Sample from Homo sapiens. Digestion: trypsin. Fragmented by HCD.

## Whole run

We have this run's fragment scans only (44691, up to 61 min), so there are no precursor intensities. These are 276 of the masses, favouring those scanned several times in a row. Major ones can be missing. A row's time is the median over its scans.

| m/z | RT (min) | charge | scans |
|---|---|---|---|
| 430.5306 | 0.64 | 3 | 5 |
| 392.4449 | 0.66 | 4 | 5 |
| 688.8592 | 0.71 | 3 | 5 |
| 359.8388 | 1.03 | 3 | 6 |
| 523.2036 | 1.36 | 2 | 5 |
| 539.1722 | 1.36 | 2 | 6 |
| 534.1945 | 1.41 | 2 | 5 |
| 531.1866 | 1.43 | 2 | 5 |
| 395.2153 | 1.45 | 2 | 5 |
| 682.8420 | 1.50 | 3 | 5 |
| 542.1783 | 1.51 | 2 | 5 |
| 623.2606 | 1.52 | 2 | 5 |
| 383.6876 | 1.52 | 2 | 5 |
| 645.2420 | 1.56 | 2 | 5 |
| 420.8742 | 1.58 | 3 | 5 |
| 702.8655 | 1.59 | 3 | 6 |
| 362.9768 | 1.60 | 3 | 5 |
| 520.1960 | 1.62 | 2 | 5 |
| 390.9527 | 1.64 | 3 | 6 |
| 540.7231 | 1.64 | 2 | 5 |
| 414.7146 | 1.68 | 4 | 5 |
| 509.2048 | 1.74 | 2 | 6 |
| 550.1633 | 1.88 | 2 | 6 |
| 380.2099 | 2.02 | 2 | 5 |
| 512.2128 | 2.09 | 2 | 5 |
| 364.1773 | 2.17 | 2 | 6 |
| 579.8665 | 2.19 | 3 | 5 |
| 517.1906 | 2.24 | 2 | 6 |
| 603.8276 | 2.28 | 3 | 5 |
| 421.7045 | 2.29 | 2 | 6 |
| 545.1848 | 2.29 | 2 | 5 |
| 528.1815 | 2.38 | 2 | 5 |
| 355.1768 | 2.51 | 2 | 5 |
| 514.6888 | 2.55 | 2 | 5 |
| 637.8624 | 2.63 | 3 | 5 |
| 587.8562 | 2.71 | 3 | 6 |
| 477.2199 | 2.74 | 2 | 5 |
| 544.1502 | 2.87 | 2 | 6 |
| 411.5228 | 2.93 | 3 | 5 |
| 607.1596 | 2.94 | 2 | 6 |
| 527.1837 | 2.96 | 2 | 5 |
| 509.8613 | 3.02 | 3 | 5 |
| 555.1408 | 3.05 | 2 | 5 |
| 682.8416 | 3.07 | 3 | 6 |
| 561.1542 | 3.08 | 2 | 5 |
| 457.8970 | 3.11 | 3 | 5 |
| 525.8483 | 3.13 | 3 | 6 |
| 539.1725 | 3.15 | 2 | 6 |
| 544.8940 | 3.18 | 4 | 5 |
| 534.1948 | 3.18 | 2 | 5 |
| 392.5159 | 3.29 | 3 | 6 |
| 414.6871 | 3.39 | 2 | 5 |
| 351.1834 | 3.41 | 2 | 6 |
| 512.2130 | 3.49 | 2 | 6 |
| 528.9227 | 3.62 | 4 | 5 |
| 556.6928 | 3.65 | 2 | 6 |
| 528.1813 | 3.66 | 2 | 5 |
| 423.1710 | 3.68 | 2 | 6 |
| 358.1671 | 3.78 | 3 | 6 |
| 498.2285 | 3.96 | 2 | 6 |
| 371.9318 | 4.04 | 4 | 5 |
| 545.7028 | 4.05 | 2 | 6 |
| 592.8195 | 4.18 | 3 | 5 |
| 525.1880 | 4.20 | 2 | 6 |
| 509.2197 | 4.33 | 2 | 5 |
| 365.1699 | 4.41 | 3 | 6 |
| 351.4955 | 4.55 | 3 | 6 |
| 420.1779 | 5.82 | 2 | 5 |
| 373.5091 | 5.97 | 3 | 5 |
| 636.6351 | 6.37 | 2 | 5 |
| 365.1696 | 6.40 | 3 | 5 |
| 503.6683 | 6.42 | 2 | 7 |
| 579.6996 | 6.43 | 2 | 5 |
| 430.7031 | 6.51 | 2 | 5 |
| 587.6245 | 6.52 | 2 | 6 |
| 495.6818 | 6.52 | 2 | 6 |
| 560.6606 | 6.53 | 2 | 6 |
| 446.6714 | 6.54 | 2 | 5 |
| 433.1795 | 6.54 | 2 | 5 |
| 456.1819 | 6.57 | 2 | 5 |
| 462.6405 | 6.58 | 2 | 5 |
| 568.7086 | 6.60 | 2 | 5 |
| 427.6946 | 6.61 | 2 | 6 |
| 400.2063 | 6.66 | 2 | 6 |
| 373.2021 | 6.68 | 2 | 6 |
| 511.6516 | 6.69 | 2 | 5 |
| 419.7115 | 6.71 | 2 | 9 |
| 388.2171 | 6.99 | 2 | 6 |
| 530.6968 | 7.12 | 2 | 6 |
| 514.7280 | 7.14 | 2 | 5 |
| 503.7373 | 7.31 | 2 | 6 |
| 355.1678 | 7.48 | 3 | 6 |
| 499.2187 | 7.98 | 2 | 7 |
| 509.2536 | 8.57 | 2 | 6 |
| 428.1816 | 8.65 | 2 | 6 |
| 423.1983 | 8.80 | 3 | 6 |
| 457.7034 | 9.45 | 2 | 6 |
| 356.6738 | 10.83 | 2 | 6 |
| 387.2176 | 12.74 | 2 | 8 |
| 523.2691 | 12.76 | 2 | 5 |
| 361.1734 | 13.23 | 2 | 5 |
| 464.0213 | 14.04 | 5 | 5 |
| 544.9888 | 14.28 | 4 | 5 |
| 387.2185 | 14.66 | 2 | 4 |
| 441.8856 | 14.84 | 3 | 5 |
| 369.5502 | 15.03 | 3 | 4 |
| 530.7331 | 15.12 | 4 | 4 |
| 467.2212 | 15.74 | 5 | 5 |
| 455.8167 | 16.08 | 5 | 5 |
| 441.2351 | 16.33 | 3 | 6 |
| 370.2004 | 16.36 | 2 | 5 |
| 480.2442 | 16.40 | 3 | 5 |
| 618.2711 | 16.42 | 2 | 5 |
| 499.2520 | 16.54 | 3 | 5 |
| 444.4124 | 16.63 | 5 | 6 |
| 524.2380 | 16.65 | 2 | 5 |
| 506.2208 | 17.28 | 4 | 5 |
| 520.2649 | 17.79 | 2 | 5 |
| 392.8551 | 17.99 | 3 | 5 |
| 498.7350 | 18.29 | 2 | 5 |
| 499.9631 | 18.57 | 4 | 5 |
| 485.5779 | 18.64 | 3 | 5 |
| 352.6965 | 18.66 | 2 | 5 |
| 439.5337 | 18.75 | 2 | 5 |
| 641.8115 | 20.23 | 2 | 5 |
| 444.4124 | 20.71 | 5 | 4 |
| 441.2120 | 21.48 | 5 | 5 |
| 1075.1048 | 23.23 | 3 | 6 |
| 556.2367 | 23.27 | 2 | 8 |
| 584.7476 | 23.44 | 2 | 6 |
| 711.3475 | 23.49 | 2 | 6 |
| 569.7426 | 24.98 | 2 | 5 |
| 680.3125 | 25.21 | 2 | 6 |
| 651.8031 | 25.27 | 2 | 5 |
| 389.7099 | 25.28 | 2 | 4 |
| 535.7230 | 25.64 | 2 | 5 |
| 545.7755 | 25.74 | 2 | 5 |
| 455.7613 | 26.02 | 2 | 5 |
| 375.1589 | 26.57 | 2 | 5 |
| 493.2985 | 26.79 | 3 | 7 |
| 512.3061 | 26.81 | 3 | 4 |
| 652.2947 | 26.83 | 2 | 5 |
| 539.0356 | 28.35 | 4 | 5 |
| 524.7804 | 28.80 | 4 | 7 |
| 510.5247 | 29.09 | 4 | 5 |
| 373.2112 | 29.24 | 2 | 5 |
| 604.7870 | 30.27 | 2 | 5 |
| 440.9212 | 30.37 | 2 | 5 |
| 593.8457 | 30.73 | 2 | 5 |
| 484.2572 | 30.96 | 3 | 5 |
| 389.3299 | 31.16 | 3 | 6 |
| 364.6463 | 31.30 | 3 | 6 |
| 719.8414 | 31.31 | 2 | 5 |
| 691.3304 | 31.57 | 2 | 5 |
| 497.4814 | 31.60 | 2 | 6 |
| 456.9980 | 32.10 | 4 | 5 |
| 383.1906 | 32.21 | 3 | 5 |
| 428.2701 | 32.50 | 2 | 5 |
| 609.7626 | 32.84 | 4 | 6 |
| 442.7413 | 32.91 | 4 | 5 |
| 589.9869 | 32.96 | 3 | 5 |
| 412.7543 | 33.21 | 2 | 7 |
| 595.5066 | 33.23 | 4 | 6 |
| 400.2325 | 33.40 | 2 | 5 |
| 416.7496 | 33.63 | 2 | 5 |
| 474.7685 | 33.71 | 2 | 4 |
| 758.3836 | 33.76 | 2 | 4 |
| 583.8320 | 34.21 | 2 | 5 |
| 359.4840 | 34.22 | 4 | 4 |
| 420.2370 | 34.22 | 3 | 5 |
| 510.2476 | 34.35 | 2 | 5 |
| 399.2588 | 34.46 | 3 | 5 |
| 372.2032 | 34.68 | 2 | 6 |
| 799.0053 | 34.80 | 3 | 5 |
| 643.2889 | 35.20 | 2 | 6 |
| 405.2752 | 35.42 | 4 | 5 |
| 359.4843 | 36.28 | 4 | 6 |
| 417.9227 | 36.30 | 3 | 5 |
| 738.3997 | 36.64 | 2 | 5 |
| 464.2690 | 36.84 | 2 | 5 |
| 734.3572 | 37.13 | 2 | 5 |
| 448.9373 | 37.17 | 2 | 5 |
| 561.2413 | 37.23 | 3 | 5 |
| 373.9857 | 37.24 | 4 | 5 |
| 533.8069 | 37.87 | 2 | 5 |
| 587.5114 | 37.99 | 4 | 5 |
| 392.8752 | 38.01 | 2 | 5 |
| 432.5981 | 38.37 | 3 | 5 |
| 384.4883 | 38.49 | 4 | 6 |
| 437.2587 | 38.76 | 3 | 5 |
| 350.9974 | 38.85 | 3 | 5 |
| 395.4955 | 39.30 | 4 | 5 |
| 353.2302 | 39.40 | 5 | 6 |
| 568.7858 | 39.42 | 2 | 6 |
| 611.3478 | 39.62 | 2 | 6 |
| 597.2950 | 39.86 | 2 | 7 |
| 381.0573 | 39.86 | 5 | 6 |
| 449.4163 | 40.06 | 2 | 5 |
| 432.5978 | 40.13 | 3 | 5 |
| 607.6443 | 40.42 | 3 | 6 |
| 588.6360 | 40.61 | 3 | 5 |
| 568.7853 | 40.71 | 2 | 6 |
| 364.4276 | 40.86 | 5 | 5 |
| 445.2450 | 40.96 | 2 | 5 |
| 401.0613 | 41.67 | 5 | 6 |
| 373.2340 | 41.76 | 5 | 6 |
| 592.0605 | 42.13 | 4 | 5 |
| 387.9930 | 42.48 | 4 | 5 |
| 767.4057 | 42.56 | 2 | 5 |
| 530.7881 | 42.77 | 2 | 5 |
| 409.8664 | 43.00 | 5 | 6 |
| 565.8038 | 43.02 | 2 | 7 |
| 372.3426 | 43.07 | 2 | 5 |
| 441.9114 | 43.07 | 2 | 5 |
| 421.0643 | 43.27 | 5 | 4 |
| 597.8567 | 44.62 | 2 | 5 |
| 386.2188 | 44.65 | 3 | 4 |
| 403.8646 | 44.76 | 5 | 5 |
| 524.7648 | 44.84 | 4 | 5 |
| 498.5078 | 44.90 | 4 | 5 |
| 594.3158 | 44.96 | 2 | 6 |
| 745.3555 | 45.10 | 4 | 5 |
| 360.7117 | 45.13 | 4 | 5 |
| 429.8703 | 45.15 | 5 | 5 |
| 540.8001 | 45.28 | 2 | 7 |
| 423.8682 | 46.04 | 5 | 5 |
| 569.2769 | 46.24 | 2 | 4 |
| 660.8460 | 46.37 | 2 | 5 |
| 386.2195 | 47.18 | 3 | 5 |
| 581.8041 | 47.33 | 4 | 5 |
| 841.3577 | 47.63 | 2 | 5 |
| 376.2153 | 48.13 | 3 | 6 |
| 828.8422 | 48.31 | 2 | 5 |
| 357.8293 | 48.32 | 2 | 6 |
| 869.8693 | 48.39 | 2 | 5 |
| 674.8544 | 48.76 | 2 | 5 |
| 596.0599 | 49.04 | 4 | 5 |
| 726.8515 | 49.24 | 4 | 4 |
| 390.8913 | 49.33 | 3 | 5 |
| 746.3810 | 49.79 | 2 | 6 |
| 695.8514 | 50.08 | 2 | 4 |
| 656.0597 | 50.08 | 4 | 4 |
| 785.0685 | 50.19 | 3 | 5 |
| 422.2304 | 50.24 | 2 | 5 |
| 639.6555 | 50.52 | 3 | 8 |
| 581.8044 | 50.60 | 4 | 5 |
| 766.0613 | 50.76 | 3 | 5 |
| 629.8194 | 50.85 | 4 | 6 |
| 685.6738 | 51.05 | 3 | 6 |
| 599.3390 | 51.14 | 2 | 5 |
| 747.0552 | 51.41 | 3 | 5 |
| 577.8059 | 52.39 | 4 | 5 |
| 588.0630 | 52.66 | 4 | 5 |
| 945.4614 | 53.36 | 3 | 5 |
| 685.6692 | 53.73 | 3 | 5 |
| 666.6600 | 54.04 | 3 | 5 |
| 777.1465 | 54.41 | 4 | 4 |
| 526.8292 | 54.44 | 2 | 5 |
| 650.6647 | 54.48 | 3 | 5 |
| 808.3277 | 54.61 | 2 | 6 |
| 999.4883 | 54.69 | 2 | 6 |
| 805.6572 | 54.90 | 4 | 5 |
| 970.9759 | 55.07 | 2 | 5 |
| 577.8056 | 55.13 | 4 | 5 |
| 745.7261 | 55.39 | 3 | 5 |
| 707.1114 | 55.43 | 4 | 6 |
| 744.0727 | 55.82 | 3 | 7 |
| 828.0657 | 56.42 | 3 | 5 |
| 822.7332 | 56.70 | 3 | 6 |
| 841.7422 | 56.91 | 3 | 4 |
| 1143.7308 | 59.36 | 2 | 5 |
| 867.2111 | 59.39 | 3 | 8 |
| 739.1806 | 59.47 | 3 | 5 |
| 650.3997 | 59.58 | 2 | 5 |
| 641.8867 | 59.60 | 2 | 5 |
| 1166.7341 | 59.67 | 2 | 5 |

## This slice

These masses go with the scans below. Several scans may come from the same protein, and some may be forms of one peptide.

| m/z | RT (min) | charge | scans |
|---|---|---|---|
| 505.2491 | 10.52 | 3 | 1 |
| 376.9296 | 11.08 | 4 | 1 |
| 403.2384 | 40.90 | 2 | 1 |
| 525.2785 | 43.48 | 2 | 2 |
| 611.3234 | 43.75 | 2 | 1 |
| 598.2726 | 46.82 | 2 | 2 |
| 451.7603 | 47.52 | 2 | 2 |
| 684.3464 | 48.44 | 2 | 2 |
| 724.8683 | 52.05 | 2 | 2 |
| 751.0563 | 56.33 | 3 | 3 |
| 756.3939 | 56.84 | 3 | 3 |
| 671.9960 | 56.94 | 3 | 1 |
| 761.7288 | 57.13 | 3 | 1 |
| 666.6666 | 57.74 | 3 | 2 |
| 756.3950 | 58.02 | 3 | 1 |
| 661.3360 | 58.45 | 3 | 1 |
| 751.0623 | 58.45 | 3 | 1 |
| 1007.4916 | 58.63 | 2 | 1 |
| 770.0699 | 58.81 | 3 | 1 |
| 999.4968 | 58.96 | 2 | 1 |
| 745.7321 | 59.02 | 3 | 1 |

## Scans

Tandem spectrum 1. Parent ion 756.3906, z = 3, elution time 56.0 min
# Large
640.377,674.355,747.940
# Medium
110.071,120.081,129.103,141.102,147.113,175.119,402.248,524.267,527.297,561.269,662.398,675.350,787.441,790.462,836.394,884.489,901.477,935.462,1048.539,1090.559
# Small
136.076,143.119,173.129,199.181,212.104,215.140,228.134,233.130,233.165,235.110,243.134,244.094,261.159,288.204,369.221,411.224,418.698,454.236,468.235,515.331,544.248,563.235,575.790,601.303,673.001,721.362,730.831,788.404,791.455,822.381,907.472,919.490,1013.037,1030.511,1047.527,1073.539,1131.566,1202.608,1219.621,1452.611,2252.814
Assignments: {"147.113": "y1 +K", "1048.539": "y9", "935.462": "y16++", "527.297": "b4", "640.377": "b5 +L", "369.221": "b6++ +P", "884.489": "b7 +F", "1047.527": "b8 +M[+31.9898]", "524.267": "b8++", "1219.621": "b10 +AT", "788.404": "b13++ +ENI", "129.103": "y1-H2O", "675.350": "y6-NH3", "1030.511": "b8-NH3", "1202.608": "b10-NH3", "601.303": "b10-H2O++", "120.081": "immonium F"}
Candidates, best first:
  IRQELPFM[+31.9898]ATENIIMAMVK (0.90)
Source protein: Adenylosuccinate lyase (ADSL, P30566)

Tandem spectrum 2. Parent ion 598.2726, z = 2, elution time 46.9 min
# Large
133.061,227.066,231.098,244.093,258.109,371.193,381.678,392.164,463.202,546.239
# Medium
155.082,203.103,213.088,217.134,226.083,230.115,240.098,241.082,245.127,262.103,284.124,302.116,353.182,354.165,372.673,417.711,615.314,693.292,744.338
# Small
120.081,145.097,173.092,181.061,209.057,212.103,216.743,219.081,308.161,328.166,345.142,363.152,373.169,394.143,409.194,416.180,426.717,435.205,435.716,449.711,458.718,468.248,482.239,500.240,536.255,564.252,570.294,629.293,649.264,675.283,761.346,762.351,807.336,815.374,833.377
Assignments: {"133.061": "y1 +N", "262.103": "y2 +E", "363.152": "y3 +T", "258.109": "b2 +QE", "371.193": "b3 +L", "468.248": "b4 +P", "615.314": "b5 +F", "762.351": "b6 +M[+15.9949]", "244.093": "y2-H2O", "345.142": "y3-H2O", "416.180": "y4-H2O", "761.346": "y7-CH4SO", "807.336": "y7-H2O", "240.098": "b2-H2O", "241.082": "b2-NH3", "353.182": "b3-H2O", "354.165": "b3-NH3", "744.338": "b6-H2O", "815.374": "b7-H2O", "230.115": "a2", "145.097": "internal AT-CO", "155.082": "internal AT-H2O", "173.092": "internal AT", "203.103": "internal TE-CO", "213.088": "internal TE-H2O", "217.134": "internal PF-CO", "219.081": "internal M[+15.9949]A", "231.098": "internal TE", "245.127": "internal PF", "392.164": "internal PFM[+15.9949]", "463.202": "internal PFM[+15.9949]A", "564.252": "internal PFM[+15.9949]AT", "693.292": "internal PFM[+15.9949]ATE", "120.081": "immonium F"}
Candidates, best first:
  QELPFM[+15.9949]ATEN (0.99)
Source protein: Adenylosuccinate lyase (ADSL, P30566)

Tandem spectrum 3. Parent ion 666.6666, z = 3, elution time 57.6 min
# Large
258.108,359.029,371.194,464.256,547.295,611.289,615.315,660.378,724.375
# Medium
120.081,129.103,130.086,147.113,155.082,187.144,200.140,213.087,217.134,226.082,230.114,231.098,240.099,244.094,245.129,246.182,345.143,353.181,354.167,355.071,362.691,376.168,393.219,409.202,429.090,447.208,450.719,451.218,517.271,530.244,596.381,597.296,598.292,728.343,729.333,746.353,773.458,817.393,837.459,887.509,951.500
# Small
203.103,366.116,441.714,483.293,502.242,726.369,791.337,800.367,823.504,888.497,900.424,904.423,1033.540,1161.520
Against scan 2, the neutral mass is about 802.45 Da heavier. Recurring here: that scan's b2, b3 and b5.
Assignments: {"147.113": "y1 +K", "246.182": "y2 +V", "393.219": "y3 +M[+15.9949]", "464.256": "y4 +A", "611.289": "y5 +M[+15.9949]", "724.375": "y6 +I", "362.691": "y6++", "837.459": "y7 +I", "951.500": "y8 +N", "258.108": "b2 +QE", "371.194": "b3 +L", "615.315": "b5 +PF", "746.353": "b6 +M", "817.393": "b7 +A", "1161.520": "b10 +TEN", "129.103": "y1-H2O", "130.086": "y1-NH3", "547.295": "y5-CH4SO", "660.378": "y6-CH4SO", "773.458": "y7-CH4SO", "887.509": "y8-CH4SO", "240.099": "b2-H2O", "353.181": "b3-H2O", "354.167": "b3-NH3", "451.218": "b4-NH3", "598.292": "b5-NH3", "728.343": "b6-H2O", "729.333": "b6-NH3", "800.367": "b7-NH3", "900.424": "b8-H2O", "230.114": "a2", "203.103": "internal TE-CO", "213.087": "internal TE-H2O", "217.134": "internal PF-CO", "226.082": "internal EN-H2O", "231.098": "internal TE", "244.094": "internal EN", "245.129": "internal PF", "345.143": "internal TEN", "366.116": "internal M[+15.9949]AM[+15.9949]", "376.168": "internal PFM", "447.208": "internal PFMA", "120.081": "immonium F"}
Candidates, best first:
  QELPFMATENIIM[+15.9949]AM[+15.9949]VK (0.99)
Source protein: Adenylosuccinate lyase (ADSL, P30566)

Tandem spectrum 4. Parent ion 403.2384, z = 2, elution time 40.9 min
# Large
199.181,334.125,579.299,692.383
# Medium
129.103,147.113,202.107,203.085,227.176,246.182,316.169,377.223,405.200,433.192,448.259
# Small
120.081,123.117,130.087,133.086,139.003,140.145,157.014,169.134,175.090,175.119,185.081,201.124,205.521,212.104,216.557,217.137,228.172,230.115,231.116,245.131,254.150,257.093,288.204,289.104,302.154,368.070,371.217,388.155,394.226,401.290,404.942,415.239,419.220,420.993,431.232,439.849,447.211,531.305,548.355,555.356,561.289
Assignments: {"147.113": "y1 +K", "246.182": "y2 +V", "377.223": "y3 +M", "448.259": "y4 +A", "579.299": "y5 +M", "692.383": "y6 +I", "227.176": "b2 +II", "129.103": "y1-H2O", "130.087": "y1-NH3", "228.172": "y2-H2O", "431.232": "y4-NH3", "199.181": "a2", "175.090": "internal MA-CO", "203.085": "internal MA", "217.137": "internal IM-CO", "231.116": "internal MV", "245.131": "internal IM", "302.154": "internal AMV", "316.169": "internal IMA", "334.125": "internal MAM", "433.192": "internal MAMV", "447.211": "internal IMAM"}
Candidates, best first:
  IIMAMVK (0.99)
Source protein: Adenylosuccinate lyase (ADSL, P30566)

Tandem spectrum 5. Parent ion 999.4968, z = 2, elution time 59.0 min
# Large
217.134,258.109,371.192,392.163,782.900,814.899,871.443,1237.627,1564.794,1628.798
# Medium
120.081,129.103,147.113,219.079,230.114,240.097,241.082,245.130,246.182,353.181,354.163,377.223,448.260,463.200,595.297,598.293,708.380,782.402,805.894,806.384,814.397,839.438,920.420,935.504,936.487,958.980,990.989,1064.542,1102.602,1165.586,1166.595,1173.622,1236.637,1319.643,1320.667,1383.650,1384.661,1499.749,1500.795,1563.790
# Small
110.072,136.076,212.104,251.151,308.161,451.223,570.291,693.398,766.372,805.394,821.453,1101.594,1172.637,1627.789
The same neutral mass as scan 3, in a different charge state. A modification may sit on another residue here, which would move the fragments between the two sites. Shared peaks include scan 3's b2, b3, y1 and y2.
Assignments: {"147.113": "y1 +K", "246.182": "y2 +V", "377.223": "y3 +M", "448.260": "y4 +A", "595.297": "y5 +M[+15.9949]", "708.380": "y6 +I", "821.453": "y7 +I", "935.504": "y8 +N", "1064.542": "y9 +E", "1165.586": "y10 +T", "1236.637": "y11 +A", "1627.789": "y14 +PFM[+15.9949]", "814.397": "y14++", "258.109": "b2 +QE", "371.192": "b3 +L", "129.103": "y1-H2O", "1101.594": "y10-CH4SO", "1172.637": "y11-CH4SO", "1563.790": "y14-CH4SO", "782.402": "y14-CH4SO++", "805.394": "y14-H2O++", "805.894": "y14-NH3++", "240.097": "b2-H2O", "241.082": "b2-NH3", "353.181": "b3-H2O", "354.163": "b3-NH3", "451.223": "b4-NH3", "598.293": "b5-NH3", "230.114": "a2", "990.989": "p-NH3++", "217.134": "internal PF-CO", "219.079": "internal M[+15.9949]A", "245.130": "internal PF", "392.163": "internal PFM[+15.9949]", "463.200": "internal PFM[+15.9949]A", "120.081": "immonium F", "1102.602": "y10-CH4SO M+1", "1166.595": "y10 M+1"}
Candidates, best first:
  QELPFM[+15.9949]ATENIIM[+15.9949]AMVK (0.99)
Source protein: Adenylosuccinate lyase (ADSL, P30566)

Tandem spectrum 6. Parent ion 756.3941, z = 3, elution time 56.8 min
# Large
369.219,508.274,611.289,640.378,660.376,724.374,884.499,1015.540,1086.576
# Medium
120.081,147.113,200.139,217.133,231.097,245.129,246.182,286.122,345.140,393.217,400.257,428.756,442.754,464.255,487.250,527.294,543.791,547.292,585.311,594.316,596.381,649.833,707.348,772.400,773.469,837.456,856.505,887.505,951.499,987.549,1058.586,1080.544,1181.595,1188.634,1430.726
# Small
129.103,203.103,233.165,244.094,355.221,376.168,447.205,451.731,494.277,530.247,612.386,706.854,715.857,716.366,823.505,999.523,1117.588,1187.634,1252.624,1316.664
Against scan 5, the neutral mass is about 269.18 Da heavier. Recurring here: that scan's y1 and y2. Moved by the same mass: scan 5's b2 to 527.294 (b4 here), b3 to 640.378 (b5 here).
Assignments: {"147.113": "y1 +K", "246.182": "y2 +V", "393.217": "y3 +M[+15.9949]", "464.255": "y4 +A", "611.289": "y5 +M[+15.9949]", "724.374": "y6 +I", "837.456": "y7 +I", "951.499": "y8 +N", "1080.544": "y9 +E", "1181.595": "y10 +T", "1252.624": "y11 +A", "527.294": "b4", "640.378": "b5 +L", "369.219": "b6++ +P", "884.499": "b7 +F", "442.754": "b7++", "1015.540": "b8 +M", "508.274": "b8++", "1086.576": "b9 +A", "543.791": "b9++", "1187.634": "b10 +T", "594.316": "b10++", "1316.664": "b11 +E", "715.857": "b12++ +N", "772.400": "b13++ +I", "129.103": "y1-H2O", "400.257": "y4-CH4SO", "547.292": "y5-CH4SO", "660.376": "y6-CH4SO", "707.348": "y6-NH3", "887.505": "y8-CH4SO", "1117.588": "y10-CH4SO", "1188.634": "y11-CH4SO", "585.311": "b10-H2O++", "649.833": "b11-H2O++", "706.854": "b12-H2O++", "612.386": "a5", "856.505": "a7", "987.549": "a8", "1058.586": "a9", "203.103": "internal TE-CO", "217.133": "internal PF-CO", "231.097": "internal TE", "244.094": "internal EN", "245.129": "internal PF", "345.140": "internal TEN", "376.168": "internal PFM", "447.205": "internal PFMA", "120.081": "immonium F"}
Candidates, best first:
  IRQELPFMATENIIM[+15.9949]AM[+15.9949]VK (0.99)
Source protein: Adenylosuccinate lyase (ADSL, P30566)

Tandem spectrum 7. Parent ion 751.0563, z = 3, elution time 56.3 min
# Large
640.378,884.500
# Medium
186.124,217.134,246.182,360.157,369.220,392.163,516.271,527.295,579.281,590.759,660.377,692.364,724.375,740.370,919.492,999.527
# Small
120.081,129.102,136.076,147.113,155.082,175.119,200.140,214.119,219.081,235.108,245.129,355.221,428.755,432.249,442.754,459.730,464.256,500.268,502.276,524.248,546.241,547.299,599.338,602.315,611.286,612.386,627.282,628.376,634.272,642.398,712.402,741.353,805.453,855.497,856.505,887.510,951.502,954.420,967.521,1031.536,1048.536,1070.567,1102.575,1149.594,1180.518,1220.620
Relative to scan 6, the neutral mass is about 16.01 Da lighter. Shared peaks include scan 6's b4, b5, b6++, b7, b7++, y1 and y2.
Assignments: {"147.113": "y1 +K", "246.182": "y2 +V", "1149.594": "y10", "527.295": "b4", "640.378": "b5 +L", "369.220": "b6++ +P", "884.500": "b7 +F", "442.754": "b7++", "1031.536": "b8 +M[+15.9949]", "516.271": "b8++", "1102.575": "b9 +A", "602.315": "b10++ +T", "129.102": "y1-H2O", "612.386": "a5", "856.505": "a7", "217.134": "internal PF-CO", "219.081": "internal M[+15.9949]A", "245.129": "internal PF", "392.163": "internal PFM[+15.9949]", "120.081": "immonium F"}
Candidates, best first:
  IRQELPFM[+15.9949]ATENIIMAMVK (0.90)
Source protein: Adenylosuccinate lyase (ADSL, P30566)

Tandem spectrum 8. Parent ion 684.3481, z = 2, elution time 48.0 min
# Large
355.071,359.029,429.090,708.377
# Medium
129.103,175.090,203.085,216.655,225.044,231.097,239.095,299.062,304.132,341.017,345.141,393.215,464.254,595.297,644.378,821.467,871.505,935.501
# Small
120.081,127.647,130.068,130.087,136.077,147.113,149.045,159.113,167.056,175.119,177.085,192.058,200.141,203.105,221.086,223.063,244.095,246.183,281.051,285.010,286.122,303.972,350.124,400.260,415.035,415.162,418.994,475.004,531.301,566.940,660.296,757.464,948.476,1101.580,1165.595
Against scan 3, the neutral mass is about 630.30 Da lighter. Recurring here: that scan's y1, y2, y3 and y4.
Assignments: {"147.113": "y1 +K", "246.183": "y2 +V", "393.215": "y3 +M[+15.9949]", "464.254": "y4 +A", "595.297": "y5 +M", "708.377": "y6 +I", "821.467": "y7 +I", "935.501": "y8 +N", "1165.595": "y10 +TE", "203.085": "b2 +MA", "304.132": "b3 +T", "660.296": "b6 +ENI", "129.103": "y1-H2O", "130.087": "y1-NH3", "644.378": "y6-CH4SO", "757.464": "y7-CH4SO", "871.505": "y8-CH4SO", "286.122": "b3-H2O", "415.162": "b4-H2O", "175.090": "a2", "345.141": "internal TEN"}
Candidates, best first:
  MATENIIMAM[+15.9949]VK (0.90)
Source protein: Adenylosuccinate lyase (ADSL, P30566)

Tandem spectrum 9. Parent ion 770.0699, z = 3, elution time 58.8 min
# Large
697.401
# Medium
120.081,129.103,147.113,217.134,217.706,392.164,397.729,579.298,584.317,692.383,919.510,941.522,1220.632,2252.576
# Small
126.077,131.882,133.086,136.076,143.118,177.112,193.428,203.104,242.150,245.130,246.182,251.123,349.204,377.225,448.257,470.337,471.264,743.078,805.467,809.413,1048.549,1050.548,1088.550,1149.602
Relative to scan 7, the neutral mass is about 57.04 Da heavier. Shared peaks include scan 7's y1, y2 and y10. Moved by the same mass, divided by the ion's charge: scan 7's b6++ to 397.729, b7 to 941.522, b7++ to 471.264.
Assignments: {"147.113": "y1 +K", "246.182": "y2 +V", "377.225": "y3 +M", "448.257": "y4 +A", "579.298": "y5 +M", "692.383": "y6 +I", "805.467": "y7 +I", "919.510": "y8 +N", "1048.549": "y9 +E", "1149.602": "y10 +T", "1220.632": "y11 +A", "584.317": "b4", "697.401": "b5 +L", "349.204": "b5++", "397.729": "b6++ +P", "941.522": "b7 +F", "471.264": "b7++", "1088.550": "b8 +M[+15.9949]", "129.103": "y1-H2O", "143.118": "a1", "217.134": "internal PF-CO", "245.130": "internal PF", "392.164": "internal PFM[+15.9949]", "120.081": "immonium F"}
Candidates, best first:
  [+57.0215]-IRQELPFM[+15.9949]ATENIIMAMVK (0.70)
  none of these (0.30)
Source protein: Adenylosuccinate lyase (ADSL, P30566), if the peptide is right

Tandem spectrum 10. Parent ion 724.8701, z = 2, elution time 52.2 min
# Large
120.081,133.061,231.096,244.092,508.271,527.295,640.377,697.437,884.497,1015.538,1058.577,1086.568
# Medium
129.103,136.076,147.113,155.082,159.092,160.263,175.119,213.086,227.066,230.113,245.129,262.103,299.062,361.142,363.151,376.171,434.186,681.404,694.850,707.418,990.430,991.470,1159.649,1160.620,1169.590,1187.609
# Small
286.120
Relative to scan 2, this peptide measures about 253.19 Da heavier. Recurring here: scan 2's y1, y2 and y3. Shifted by that mass: that scan's b6 to 1015.538 (b8 here).
Assignments: {"133.061": "y1 +N", "262.103": "y2 +E", "363.151": "y3 +T", "434.186": "y4 +A", "527.295": "b4", "640.377": "b5 +L", "884.497": "b7 +PF", "1015.538": "b8 +M", "508.271": "b8++", "1086.568": "b9 +A", "1187.609": "b10 +T", "244.092": "y2-H2O", "1058.577": "a9", "213.086": "internal TE-H2O", "231.096": "internal TE", "245.129": "internal PF", "376.171": "internal PFM", "120.081": "immonium F"}
Candidates, best first:
  IRQELPFMATEN (0.99)
Source protein: Adenylosuccinate lyase (ADSL, P30566)

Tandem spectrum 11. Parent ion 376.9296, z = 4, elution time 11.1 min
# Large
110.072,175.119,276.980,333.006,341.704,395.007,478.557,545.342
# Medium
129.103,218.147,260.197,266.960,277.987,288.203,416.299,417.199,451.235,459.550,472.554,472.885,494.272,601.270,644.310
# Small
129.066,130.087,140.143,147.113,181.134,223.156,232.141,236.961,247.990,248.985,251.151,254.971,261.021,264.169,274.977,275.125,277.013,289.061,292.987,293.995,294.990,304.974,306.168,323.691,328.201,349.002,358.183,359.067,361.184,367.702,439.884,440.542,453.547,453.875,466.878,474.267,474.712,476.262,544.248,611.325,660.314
Assignments: {"175.119": "y1 +R", "288.203": "y2 +I", "416.299": "y3 +K", "545.342": "y4 +E", "341.704": "y5++ +H", "417.199": "y6++ +C[+47.9847]", "474.712": "y7++ +D", "660.314": "y10++ +SRQ", "440.542": "y10+++", "459.550": "y11+++ +G", "478.557": "y12+++ +G", "129.066": "b2 +AG", "264.169": "y4-H2O++", "358.183": "internal GGSR", "110.072": "immonium H"}
Candidates, best first:
  AGGSRQDC[+47.9847]HEKIR (0.90)
Source protein: Adenylosuccinate lyase (ADSL, P30566)

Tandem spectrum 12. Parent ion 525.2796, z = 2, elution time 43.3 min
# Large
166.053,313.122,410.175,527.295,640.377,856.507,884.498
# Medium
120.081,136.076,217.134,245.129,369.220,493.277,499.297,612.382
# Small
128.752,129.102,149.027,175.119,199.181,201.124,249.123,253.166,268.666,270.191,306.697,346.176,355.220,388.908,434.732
Compared with scan 7, the neutral mass is about 1201.60 Da lighter. Shared peaks include that scan's b4, b5, b6++ and b7.
Assignments: {"166.053": "y1 +M[+15.9949]", "313.122": "y2 +F", "410.175": "y3 +P", "270.191": "b2 +IR", "527.295": "b4 +QE", "640.377": "b5 +L", "369.220": "b6++ +P", "884.498": "b7 +F", "249.123": "y2-CH4SO", "346.176": "y3-CH4SO", "253.166": "b2-NH3", "499.297": "a4", "612.382": "a5", "856.507": "a7", "493.277": "p-CH4SO++", "217.134": "internal PF-CO", "245.129": "internal PF", "120.081": "immonium F"}
Candidates, best first:
  IRQELPFM[+15.9949] (0.99)
Source protein: Adenylosuccinate lyase (ADSL, P30566)

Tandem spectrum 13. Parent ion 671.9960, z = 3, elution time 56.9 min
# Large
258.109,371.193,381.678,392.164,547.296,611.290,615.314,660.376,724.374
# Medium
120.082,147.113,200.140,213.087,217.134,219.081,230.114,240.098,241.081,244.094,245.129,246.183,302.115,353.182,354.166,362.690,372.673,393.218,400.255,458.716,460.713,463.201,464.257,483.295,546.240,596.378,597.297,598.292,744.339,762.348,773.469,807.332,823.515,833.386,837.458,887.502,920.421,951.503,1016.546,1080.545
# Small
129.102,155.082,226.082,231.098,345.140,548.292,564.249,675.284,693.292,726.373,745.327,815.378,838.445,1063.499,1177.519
Assignments: {"147.113": "y1 +K", "246.183": "y2 +V", "611.290": "y5 +M[+31.9898]AM", "724.374": "y6 +I", "362.690": "y6++", "837.458": "y7 +I", "951.503": "y8 +N", "1080.545": "y9 +E", "258.109": "b2 +QE", "371.193": "b3 +L", "615.314": "b5 +PF", "762.348": "b6 +M[+15.9949]", "833.386": "b7 +A", "1177.519": "b10 +TEN", "129.102": "y1-H2O", "240.098": "b2-H2O", "241.081": "b2-NH3", "353.182": "b3-H2O", "354.166": "b3-NH3", "598.292": "b5-NH3", "744.339": "b6-H2O", "745.327": "b6-NH3", "815.378": "b7-H2O", "230.114": "a2", "213.087": "internal TE-H2O", "217.134": "internal PF-CO", "219.081": "internal M[+15.9949]A", "226.082": "internal EN-H2O", "231.098": "internal TE", "244.094": "internal EN", "245.129": "internal PF", "345.140": "internal TEN", "392.164": "internal PFM[+15.9949]", "463.201": "internal PFM[+15.9949]A", "564.249": "internal PFM[+15.9949]AT", "693.292": "internal PFM[+15.9949]ATE", "120.082": "immonium F"}
Candidates, best first:
  QELPFM[+15.9949]ATENIIM[+31.9898]AMVK (0.45)
  QELPFM[+15.9949]ATENIIMAM[+31.9898]VK (0.40)
The peaks do not settle the modification site.
Source protein: Adenylosuccinate lyase (ADSL, P30566)

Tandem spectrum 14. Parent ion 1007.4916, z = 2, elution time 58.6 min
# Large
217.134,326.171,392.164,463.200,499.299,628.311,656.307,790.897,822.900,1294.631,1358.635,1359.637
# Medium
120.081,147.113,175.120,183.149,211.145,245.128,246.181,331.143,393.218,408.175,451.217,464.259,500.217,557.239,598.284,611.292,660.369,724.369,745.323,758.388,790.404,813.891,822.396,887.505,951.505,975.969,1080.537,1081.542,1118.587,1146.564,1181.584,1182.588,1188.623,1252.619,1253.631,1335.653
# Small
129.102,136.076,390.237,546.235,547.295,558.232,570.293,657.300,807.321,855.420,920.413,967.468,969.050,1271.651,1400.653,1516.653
Against scan 5, the neutral mass is about 15.99 Da heavier. Recurring here: scan 5's y1 and y2. Moved by the same mass: scan 5's y5 to 611.292, y6 to 724.369, y8 to 951.505, y9 to 1080.537, y10 to 1181.584.
Assignments: {"147.113": "y1 +K", "246.181": "y2 +V", "611.292": "y5 +M[+31.9898]AM", "724.369": "y6 +I", "951.505": "y8 +NI", "1080.537": "y9 +E", "1181.584": "y10 +T", "1252.619": "y11 +A", "822.396": "y14++ +PFM[+15.9949]", "129.102": "y1-H2O", "813.891": "y14-NH3++", "451.217": "b4-NH3", "598.284": "b5-NH3", "745.323": "b6-NH3", "120.081": "immonium F", "1081.542": "y9 M+1", "1182.588": "y10 M+1", "1253.631": "y11 M+1"}
Candidates, best first:
  QELPFM[+15.9949]ATENIIM[+31.9898]AMVK (0.55)
  QELPFM[+15.9949]ATENIIMAM[+31.9898]VK (0.35)
The peaks do not settle the modification site.
Source protein: Adenylosuccinate lyase (ADSL, P30566)

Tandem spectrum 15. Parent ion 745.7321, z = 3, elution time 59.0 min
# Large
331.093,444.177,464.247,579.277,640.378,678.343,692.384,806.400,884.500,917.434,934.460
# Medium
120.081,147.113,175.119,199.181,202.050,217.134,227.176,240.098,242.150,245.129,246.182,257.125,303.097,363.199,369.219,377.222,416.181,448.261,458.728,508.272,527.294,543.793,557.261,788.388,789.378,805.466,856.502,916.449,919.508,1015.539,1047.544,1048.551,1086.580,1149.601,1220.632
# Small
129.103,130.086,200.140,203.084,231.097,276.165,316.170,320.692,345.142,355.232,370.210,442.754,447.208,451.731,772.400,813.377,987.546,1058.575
Compared with scan 7, this peptide measures about 15.97 Da lighter. Recurring here: that scan's b4, b5, b6++, b7, b7++, y1, y2 and y10. Moved by the same mass, divided by the ion's charge: that scan's b8++ to 508.272, b9 to 1086.580.
Assignments: {"147.113": "y1 +K", "246.182": "y2 +V", "377.222": "y3 +M", "448.261": "y4 +A", "692.384": "y6 +IM", "805.466": "y7 +I", "919.508": "y8 +N", "1048.551": "y9 +E", "1149.601": "y10 +T", "1220.632": "y11 +A", "527.294": "b4", "640.378": "b5 +L", "320.692": "b5++", "369.219": "b6++ +P", "884.500": "b7 +F", "442.754": "b7++", "1015.539": "b8 +M", "508.272": "b8++", "1086.580": "b9 +A", "543.793": "b9++", "772.400": "b13++", "129.103": "y1-H2O", "130.086": "y1-NH3", "856.502": "a7", "987.546": "a8", "1058.575": "a9", "316.170": "internal IMA", "345.142": "internal TEN", "447.208": "internal PFMA", "120.081": "immonium F"}
Candidates, best first:
  IRQELPFMATENIIMAMVK (0.99)
Source protein: Adenylosuccinate lyase (ADSL, P30566)

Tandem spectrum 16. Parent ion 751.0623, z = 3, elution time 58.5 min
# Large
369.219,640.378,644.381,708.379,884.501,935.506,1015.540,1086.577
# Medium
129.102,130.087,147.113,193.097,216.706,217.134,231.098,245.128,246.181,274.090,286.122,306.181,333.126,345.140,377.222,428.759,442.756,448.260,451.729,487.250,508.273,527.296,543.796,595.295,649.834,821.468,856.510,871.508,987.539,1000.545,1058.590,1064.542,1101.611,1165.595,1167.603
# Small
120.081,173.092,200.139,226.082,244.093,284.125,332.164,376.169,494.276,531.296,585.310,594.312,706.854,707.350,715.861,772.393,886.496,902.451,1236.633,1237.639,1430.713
The same precursor as scan 7, but 2 min later. A modification may sit on another residue here, which would move the fragments between the two sites. Recurring here: that scan's b4, b5, b6++, b7, b7++, y1 and y2.
Assignments: {"147.113": "y1 +K", "246.181": "y2 +V", "377.222": "y3 +M", "448.260": "y4 +A", "595.295": "y5 +M[+15.9949]", "708.379": "y6 +I", "821.468": "y7 +I", "935.506": "y8 +N", "1064.542": "y9 +E", "1165.595": "y10 +T", "1236.633": "y11 +A", "527.296": "b4", "640.378": "b5 +L", "369.219": "b6++ +P", "884.501": "b7 +F", "442.756": "b7++", "1015.540": "b8 +M", "508.273": "b8++", "1086.577": "b9 +A", "543.796": "b9++", "594.312": "b10++ +T", "1430.713": "b12 +EN", "715.861": "b12++", "129.102": "y1-H2O", "130.087": "y1-NH3", "531.296": "y5-CH4SO", "644.381": "y6-CH4SO", "871.508": "y8-CH4SO", "1000.545": "y9-CH4SO", "585.310": "b10-H2O++", "649.834": "b11-H2O++", "706.854": "b12-H2O++", "707.350": "b12-NH3++", "856.510": "a7", "1058.590": "a9", "173.092": "internal AT", "217.134": "internal PF-CO", "226.082": "internal EN-H2O", "231.098": "internal TE", "244.093": "internal EN", "245.128": "internal PF", "332.164": "internal IM[+15.9949]A", "345.140": "internal TEN", "376.169": "internal PFM", "120.081": "immonium F", "1237.639": "y11 M+1"}
Candidates, best first:
  IRQELPFMATENIIM[+15.9949]AMVK (0.99)
Source protein: Adenylosuccinate lyase (ADSL, P30566)

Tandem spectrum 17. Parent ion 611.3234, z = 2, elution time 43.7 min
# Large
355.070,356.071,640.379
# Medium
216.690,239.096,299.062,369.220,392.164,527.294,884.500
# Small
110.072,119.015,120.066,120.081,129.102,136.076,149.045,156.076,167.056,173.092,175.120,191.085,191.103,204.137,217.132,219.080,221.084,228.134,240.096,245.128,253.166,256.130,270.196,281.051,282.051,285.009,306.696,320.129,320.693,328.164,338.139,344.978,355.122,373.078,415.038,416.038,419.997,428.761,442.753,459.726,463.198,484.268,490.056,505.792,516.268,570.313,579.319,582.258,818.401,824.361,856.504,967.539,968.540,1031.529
Compared with scan 12, this peptide measures about 172.09 Da heavier. Shared peaks include that scan's b2, b4, b5, b6++ and b7. Moved by the same mass: scan 12's y1 to 338.139 (y3 here), y3 to 582.258 (y5 here).
Assignments: {"120.066": "y1 +T", "191.103": "y2 +A", "338.139": "y3 +M[+15.9949]", "582.258": "y5 +PF", "270.196": "b2 +IR", "527.294": "b4 +QE", "640.379": "b5 +L", "320.693": "b5++", "369.220": "b6++ +P", "884.500": "b7 +F", "442.753": "b7++", "1031.529": "b8 +M[+15.9949]", "516.268": "b8++", "173.092": "y2-H2O", "320.129": "y3-H2O", "253.166": "b2-NH3", "967.539": "b8-CH4SO", "856.504": "a7", "579.319": "p-CH4SO++", "392.164": "internal PFM[+15.9949]", "120.081": "immonium F", "968.540": "b8-CH4SO M+1"}
Candidates, best first:
  IRQELPFM[+15.9949]AT (0.99)
Source protein: Adenylosuccinate lyase (ADSL, P30566)

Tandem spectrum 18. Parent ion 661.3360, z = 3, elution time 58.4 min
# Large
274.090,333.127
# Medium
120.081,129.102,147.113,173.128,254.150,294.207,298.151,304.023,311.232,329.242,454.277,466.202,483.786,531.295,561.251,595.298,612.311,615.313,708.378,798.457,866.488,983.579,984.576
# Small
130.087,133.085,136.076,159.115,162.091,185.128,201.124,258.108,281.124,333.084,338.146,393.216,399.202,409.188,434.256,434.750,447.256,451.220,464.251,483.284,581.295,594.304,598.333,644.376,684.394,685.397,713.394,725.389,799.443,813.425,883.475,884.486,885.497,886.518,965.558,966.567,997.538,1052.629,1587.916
Compared with scan 3, the neutral mass is about 15.99 Da lighter. Recurring here: that scan's b2, b5, y1, y3 and y4. Moved by the same mass: scan 3's y5 to 595.298, y6 to 708.378.
Assignments: {"147.113": "y1 +K", "393.216": "y3 +M[+15.9949]V", "464.251": "y4 +A", "595.298": "y5 +M", "298.151": "y5++", "708.378": "y6 +I", "258.108": "b2 +QE", "615.313": "b5 +LPF", "129.102": "y1-H2O", "130.087": "y1-NH3", "531.295": "y5-CH4SO", "644.376": "y6-CH4SO", "451.220": "b4-NH3", "120.081": "immonium F"}
Candidates, best first:
  QELPFMATENIIMAM[+15.9949]VK (0.90)
Source protein: Adenylosuccinate lyase (ADSL, P30566)

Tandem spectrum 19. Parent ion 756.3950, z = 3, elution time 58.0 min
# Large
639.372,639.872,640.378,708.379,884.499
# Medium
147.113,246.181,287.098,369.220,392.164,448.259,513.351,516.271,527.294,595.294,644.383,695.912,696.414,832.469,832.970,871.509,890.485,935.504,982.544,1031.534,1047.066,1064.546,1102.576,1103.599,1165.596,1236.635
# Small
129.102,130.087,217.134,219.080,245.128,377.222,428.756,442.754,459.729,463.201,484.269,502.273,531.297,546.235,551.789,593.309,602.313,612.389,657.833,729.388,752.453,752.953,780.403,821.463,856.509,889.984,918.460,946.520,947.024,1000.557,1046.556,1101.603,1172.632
Same precursor as scan 6. A modification may sit on another residue here, which would move the fragments between the two sites. Shared peaks include that scan's b4, b5, b6++, b7, b7++, y1 and y2.
Assignments: {"147.113": "y1 +K", "246.181": "y2 +V", "377.222": "y3 +M", "448.259": "y4 +A", "595.294": "y5 +M[+15.9949]", "708.379": "y6 +I", "821.463": "y7 +I", "935.504": "y8 +N", "1064.546": "y9 +E", "1165.596": "y10 +T", "1236.635": "y11 +A", "527.294": "b4", "640.378": "b5 +L", "369.220": "b6++ +P", "884.499": "b7 +F", "442.754": "b7++", "1031.534": "b8 +M[+15.9949]", "516.271": "b8++", "1102.576": "b9 +A", "551.789": "b9++", "602.313": "b10++ +T", "780.403": "b13++ +ENI", "129.102": "y1-H2O", "130.087": "y1-NH3", "531.297": "y5-CH4SO", "644.383": "y6-CH4SO", "871.509": "y8-CH4SO", "1000.557": "y9-CH4SO", "1101.603": "y10-CH4SO", "1172.632": "y11-CH4SO", "593.309": "b10-H2O++", "657.833": "b11-H2O++", "856.509": "a7", "217.134": "internal PF-CO", "219.080": "internal M[+15.9949]A", "245.128": "internal PF", "392.164": "internal PFM[+15.9949]", "463.201": "internal PFM[+15.9949]A"}
Candidates, best first:
  IRQELPFM[+15.9949]ATENIIM[+15.9949]AMVK (0.98)
Source protein: Adenylosuccinate lyase (ADSL, P30566)

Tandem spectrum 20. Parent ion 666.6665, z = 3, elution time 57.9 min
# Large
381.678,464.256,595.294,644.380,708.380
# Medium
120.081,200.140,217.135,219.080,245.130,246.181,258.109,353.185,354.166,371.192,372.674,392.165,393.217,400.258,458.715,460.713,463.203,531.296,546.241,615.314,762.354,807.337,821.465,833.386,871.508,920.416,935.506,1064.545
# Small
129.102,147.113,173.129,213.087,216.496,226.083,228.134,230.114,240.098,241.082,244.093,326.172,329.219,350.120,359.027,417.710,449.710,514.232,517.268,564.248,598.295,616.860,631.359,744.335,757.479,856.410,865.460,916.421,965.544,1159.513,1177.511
The same precursor as scan 3 and at about the same time. A modification may sit on another residue here, which would move the fragments between the two sites. Recurring here: scan 3's b2, b3, b5, y1, y2, y3 and y4.
Assignments: {"147.113": "y1 +K", "246.181": "y2 +V", "393.217": "y3 +M[+15.9949]", "464.256": "y4 +A", "595.294": "y5 +M", "708.380": "y6 +I", "821.465": "y7 +I", "935.506": "y8 +N", "1064.545": "y9 +E", "258.109": "b2 +QE", "371.192": "b3 +L", "615.314": "b5 +PF", "762.354": "b6 +M[+15.9949]", "833.386": "b7 +A", "1177.511": "b10 +TEN", "129.102": "y1-H2O", "329.219": "y3-CH4SO", "400.258": "y4-CH4SO", "531.296": "y5-CH4SO", "644.380": "y6-CH4SO", "871.508": "y8-CH4SO", "240.098": "b2-H2O", "241.082": "b2-NH3", "353.185": "b3-H2O", "354.166": "b3-NH3", "744.335": "b6-H2O", "916.421": "b8-H2O", "1159.513": "b10-H2O", "230.114": "a2", "200.140": "internal NI-CO", "217.135": "internal PF-CO", "219.080": "internal M[+15.9949]A", "226.083": "internal EN-H2O", "228.134": "internal NI", "244.093": "internal EN", "245.130": "internal PF", "350.120": "internal MAM[+15.9949]", "392.165": "internal PFM[+15.9949]", "463.203": "internal PFM[+15.9949]A", "564.248": "internal PFM[+15.9949]AT", "120.081": "immonium F"}
Candidates, best first:
  QELPFM[+15.9949]ATENIIMAM[+15.9949]VK (0.99)
Source protein: Adenylosuccinate lyase (ADSL, P30566)

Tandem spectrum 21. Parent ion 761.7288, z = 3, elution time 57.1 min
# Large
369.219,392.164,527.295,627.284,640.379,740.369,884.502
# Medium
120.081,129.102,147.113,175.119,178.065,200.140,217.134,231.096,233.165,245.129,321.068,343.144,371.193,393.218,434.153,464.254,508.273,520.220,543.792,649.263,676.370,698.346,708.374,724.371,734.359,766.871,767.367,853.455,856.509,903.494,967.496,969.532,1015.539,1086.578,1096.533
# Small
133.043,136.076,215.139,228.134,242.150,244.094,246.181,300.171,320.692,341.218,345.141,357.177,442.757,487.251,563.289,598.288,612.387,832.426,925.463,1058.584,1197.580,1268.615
Relative to scan 19, the neutral mass is about 16.00 Da heavier. The peaks in common include that scan's b4, b5, b6++, b7, b7++, y1 and y2. Shifted by that mass: that scan's y3 to 393.218, y4 to 464.254.
Assignments: {"147.113": "y1 +K", "246.181": "y2 +V", "393.218": "y3 +M[+15.9949]", "464.254": "y4 +A", "627.284": "y5 +M[+31.9898]", "740.369": "y6 +I", "853.455": "y7 +I", "967.496": "y8 +N", "1096.533": "y9 +E", "1197.580": "y10 +T", "1268.615": "y11 +A", "527.295": "b4", "640.379": "b5 +L", "320.692": "b5++", "369.219": "b6++ +P", "884.502": "b7 +F", "442.757": "b7++", "1015.539": "b8 +M", "508.273": "b8++", "1086.578": "b9 +A", "543.792": "b9++", "129.102": "y1-H2O", "563.289": "y5-CH4SO", "676.370": "y6-CH4SO", "903.494": "y8-CH4SO", "612.387": "a5", "856.509": "a7", "1058.584": "a9", "200.140": "internal NI-CO", "217.134": "internal PF-CO", "228.134": "internal NI", "231.096": "internal TE", "244.094": "internal EN", "245.129": "internal PF", "341.218": "internal NII", "345.141": "internal TEN", "357.177": "internal ENI", "371.193": "internal QEL", "120.081": "immonium F"}
Candidates, best first:
  IRQELPFMATENIIM[+31.9898]AM[+15.9949]VK (0.90)
Source protein: Adenylosuccinate lyase (ADSL, P30566)

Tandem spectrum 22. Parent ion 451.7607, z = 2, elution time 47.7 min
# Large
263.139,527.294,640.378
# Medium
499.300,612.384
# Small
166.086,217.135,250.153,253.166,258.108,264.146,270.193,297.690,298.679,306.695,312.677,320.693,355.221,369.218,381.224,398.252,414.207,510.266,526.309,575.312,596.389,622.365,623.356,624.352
Compared with scan 15, this peptide measures about 1332.67 Da lighter. Shared peaks include that scan's b4, b5, b5++ and b6++.
Assignments: {"166.086": "y1 +F", "263.139": "y2 +P", "270.193": "b2 +IR", "398.252": "b3 +Q", "527.294": "b4 +E", "640.378": "b5 +L", "320.693": "b5++", "369.218": "b6++ +P", "253.166": "b2-NH3", "381.224": "b3-NH3", "510.266": "b4-NH3", "622.365": "b5-H2O", "623.356": "b5-NH3", "499.300": "a4", "612.384": "a5", "258.108": "internal QE", "414.207": "internal RQE"}
Candidates, best first:
  IRQELPF (0.98)
Source protein: Adenylosuccinate lyase (ADSL, P30566)

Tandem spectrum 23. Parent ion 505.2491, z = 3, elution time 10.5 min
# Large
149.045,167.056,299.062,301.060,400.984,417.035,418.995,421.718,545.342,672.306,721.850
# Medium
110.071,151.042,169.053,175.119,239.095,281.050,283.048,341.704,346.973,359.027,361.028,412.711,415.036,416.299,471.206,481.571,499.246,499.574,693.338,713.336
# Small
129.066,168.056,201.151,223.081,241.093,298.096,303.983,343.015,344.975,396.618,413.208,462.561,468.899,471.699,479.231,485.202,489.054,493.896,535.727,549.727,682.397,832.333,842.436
Against scan 11, the neutral mass is about 9.04 Da heavier. Shared peaks include that scan's b2, y1, y3, y4 and y5++. Shifted by that mass, divided by the ion's charge: scan 11's y6++ to 421.718, y7++ to 479.231, y11+++ to 462.561, y12+++ to 481.571.
Assignments: {"175.119": "y1 +R", "416.299": "y3 +KI", "545.342": "y4 +E", "682.397": "y5 +H", "341.704": "y5++", "842.436": "y6 +C[+57.0215]", "421.718": "y6++", "479.231": "y7++ +D", "693.338": "y11++", "462.561": "y11+++", "721.850": "y12++ +G", "481.571": "y12+++", "129.066": "b2 +AG", "672.306": "b7", "832.333": "b8 +C[+57.0215]", "485.202": "b9++ +H", "549.727": "b10++ +E", "412.711": "y6-H2O++", "413.208": "y6-NH3++", "713.336": "y12-NH3++", "499.246": "p-H2O+++", "499.574": "p-NH3+++", "110.071": "immonium H"}
Candidates, best first:
  AGGSRQDC[+57.0215]HEKIR (0.99)
Source protein: Adenylosuccinate lyase (ADSL, P30566)

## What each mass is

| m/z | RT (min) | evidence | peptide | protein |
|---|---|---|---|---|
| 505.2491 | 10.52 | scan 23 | AGGSRQDC[+57.0215]HEKIR | ADSL |
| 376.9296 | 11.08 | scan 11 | AGGSRQDC[+47.9847]HEKIR | ADSL |
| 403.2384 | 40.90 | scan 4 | IIMAMVK | ADSL |
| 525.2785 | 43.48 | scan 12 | IRQELPFM[+15.9949] | ADSL |
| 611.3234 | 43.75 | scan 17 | IRQELPFM[+15.9949]AT | ADSL |
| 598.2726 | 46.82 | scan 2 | QELPFM[+15.9949]ATEN | ADSL |
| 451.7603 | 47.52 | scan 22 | IRQELPF | ADSL |
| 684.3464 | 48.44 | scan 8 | MATENIIMAM[+15.9949]VK | ADSL |
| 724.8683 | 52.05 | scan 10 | IRQELPFMATEN | ADSL |
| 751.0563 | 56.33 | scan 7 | IRQELPFM[+15.9949]ATENIIMAMVK | ADSL |
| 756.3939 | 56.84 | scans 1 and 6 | IRQELPFMATENIIM[+15.9949]AM[+15.9949]VK | ADSL |
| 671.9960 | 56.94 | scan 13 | QELPFM[+15.9949]ATENIIM[+31.9898]AMVK (site uncertain) | ADSL |
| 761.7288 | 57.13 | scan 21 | IRQELPFMATENIIM[+31.9898]AM[+15.9949]VK | ADSL |
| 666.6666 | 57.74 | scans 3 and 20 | QELPFMATENIIM[+15.9949]AM[+15.9949]VK | ADSL |
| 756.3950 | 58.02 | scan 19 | IRQELPFM[+15.9949]ATENIIM[+15.9949]AMVK | ADSL |
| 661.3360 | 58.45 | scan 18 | QELPFMATENIIMAM[+15.9949]VK | ADSL |
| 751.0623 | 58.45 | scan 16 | IRQELPFMATENIIM[+15.9949]AMVK | ADSL |
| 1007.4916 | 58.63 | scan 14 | QELPFM[+15.9949]ATENIIM[+31.9898]AMVK (site uncertain) | ADSL |
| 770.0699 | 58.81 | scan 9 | [+57.0215]-IRQELPFM[+15.9949]ATENIIMAMVK (uncertain) | ADSL, if the peptide is right |
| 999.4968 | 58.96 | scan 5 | QELPFM[+15.9949]ATENIIM[+15.9949]AMVK | ADSL |
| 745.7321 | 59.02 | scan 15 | IRQELPFMATENIIMAMVK | ADSL |

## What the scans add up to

- Scans 1, 2, 3, 4, 5, 6, 7, 8, 10, 11, 12, 13, 14, 15, 16, 17, 18, 19, 20, 21, 22 and 23: 10 peptides of Adenylosuccinate lyase (ADSL, P30566). These scans cover residues 373-404 of its 484 residues. Scan 9 may belong here too.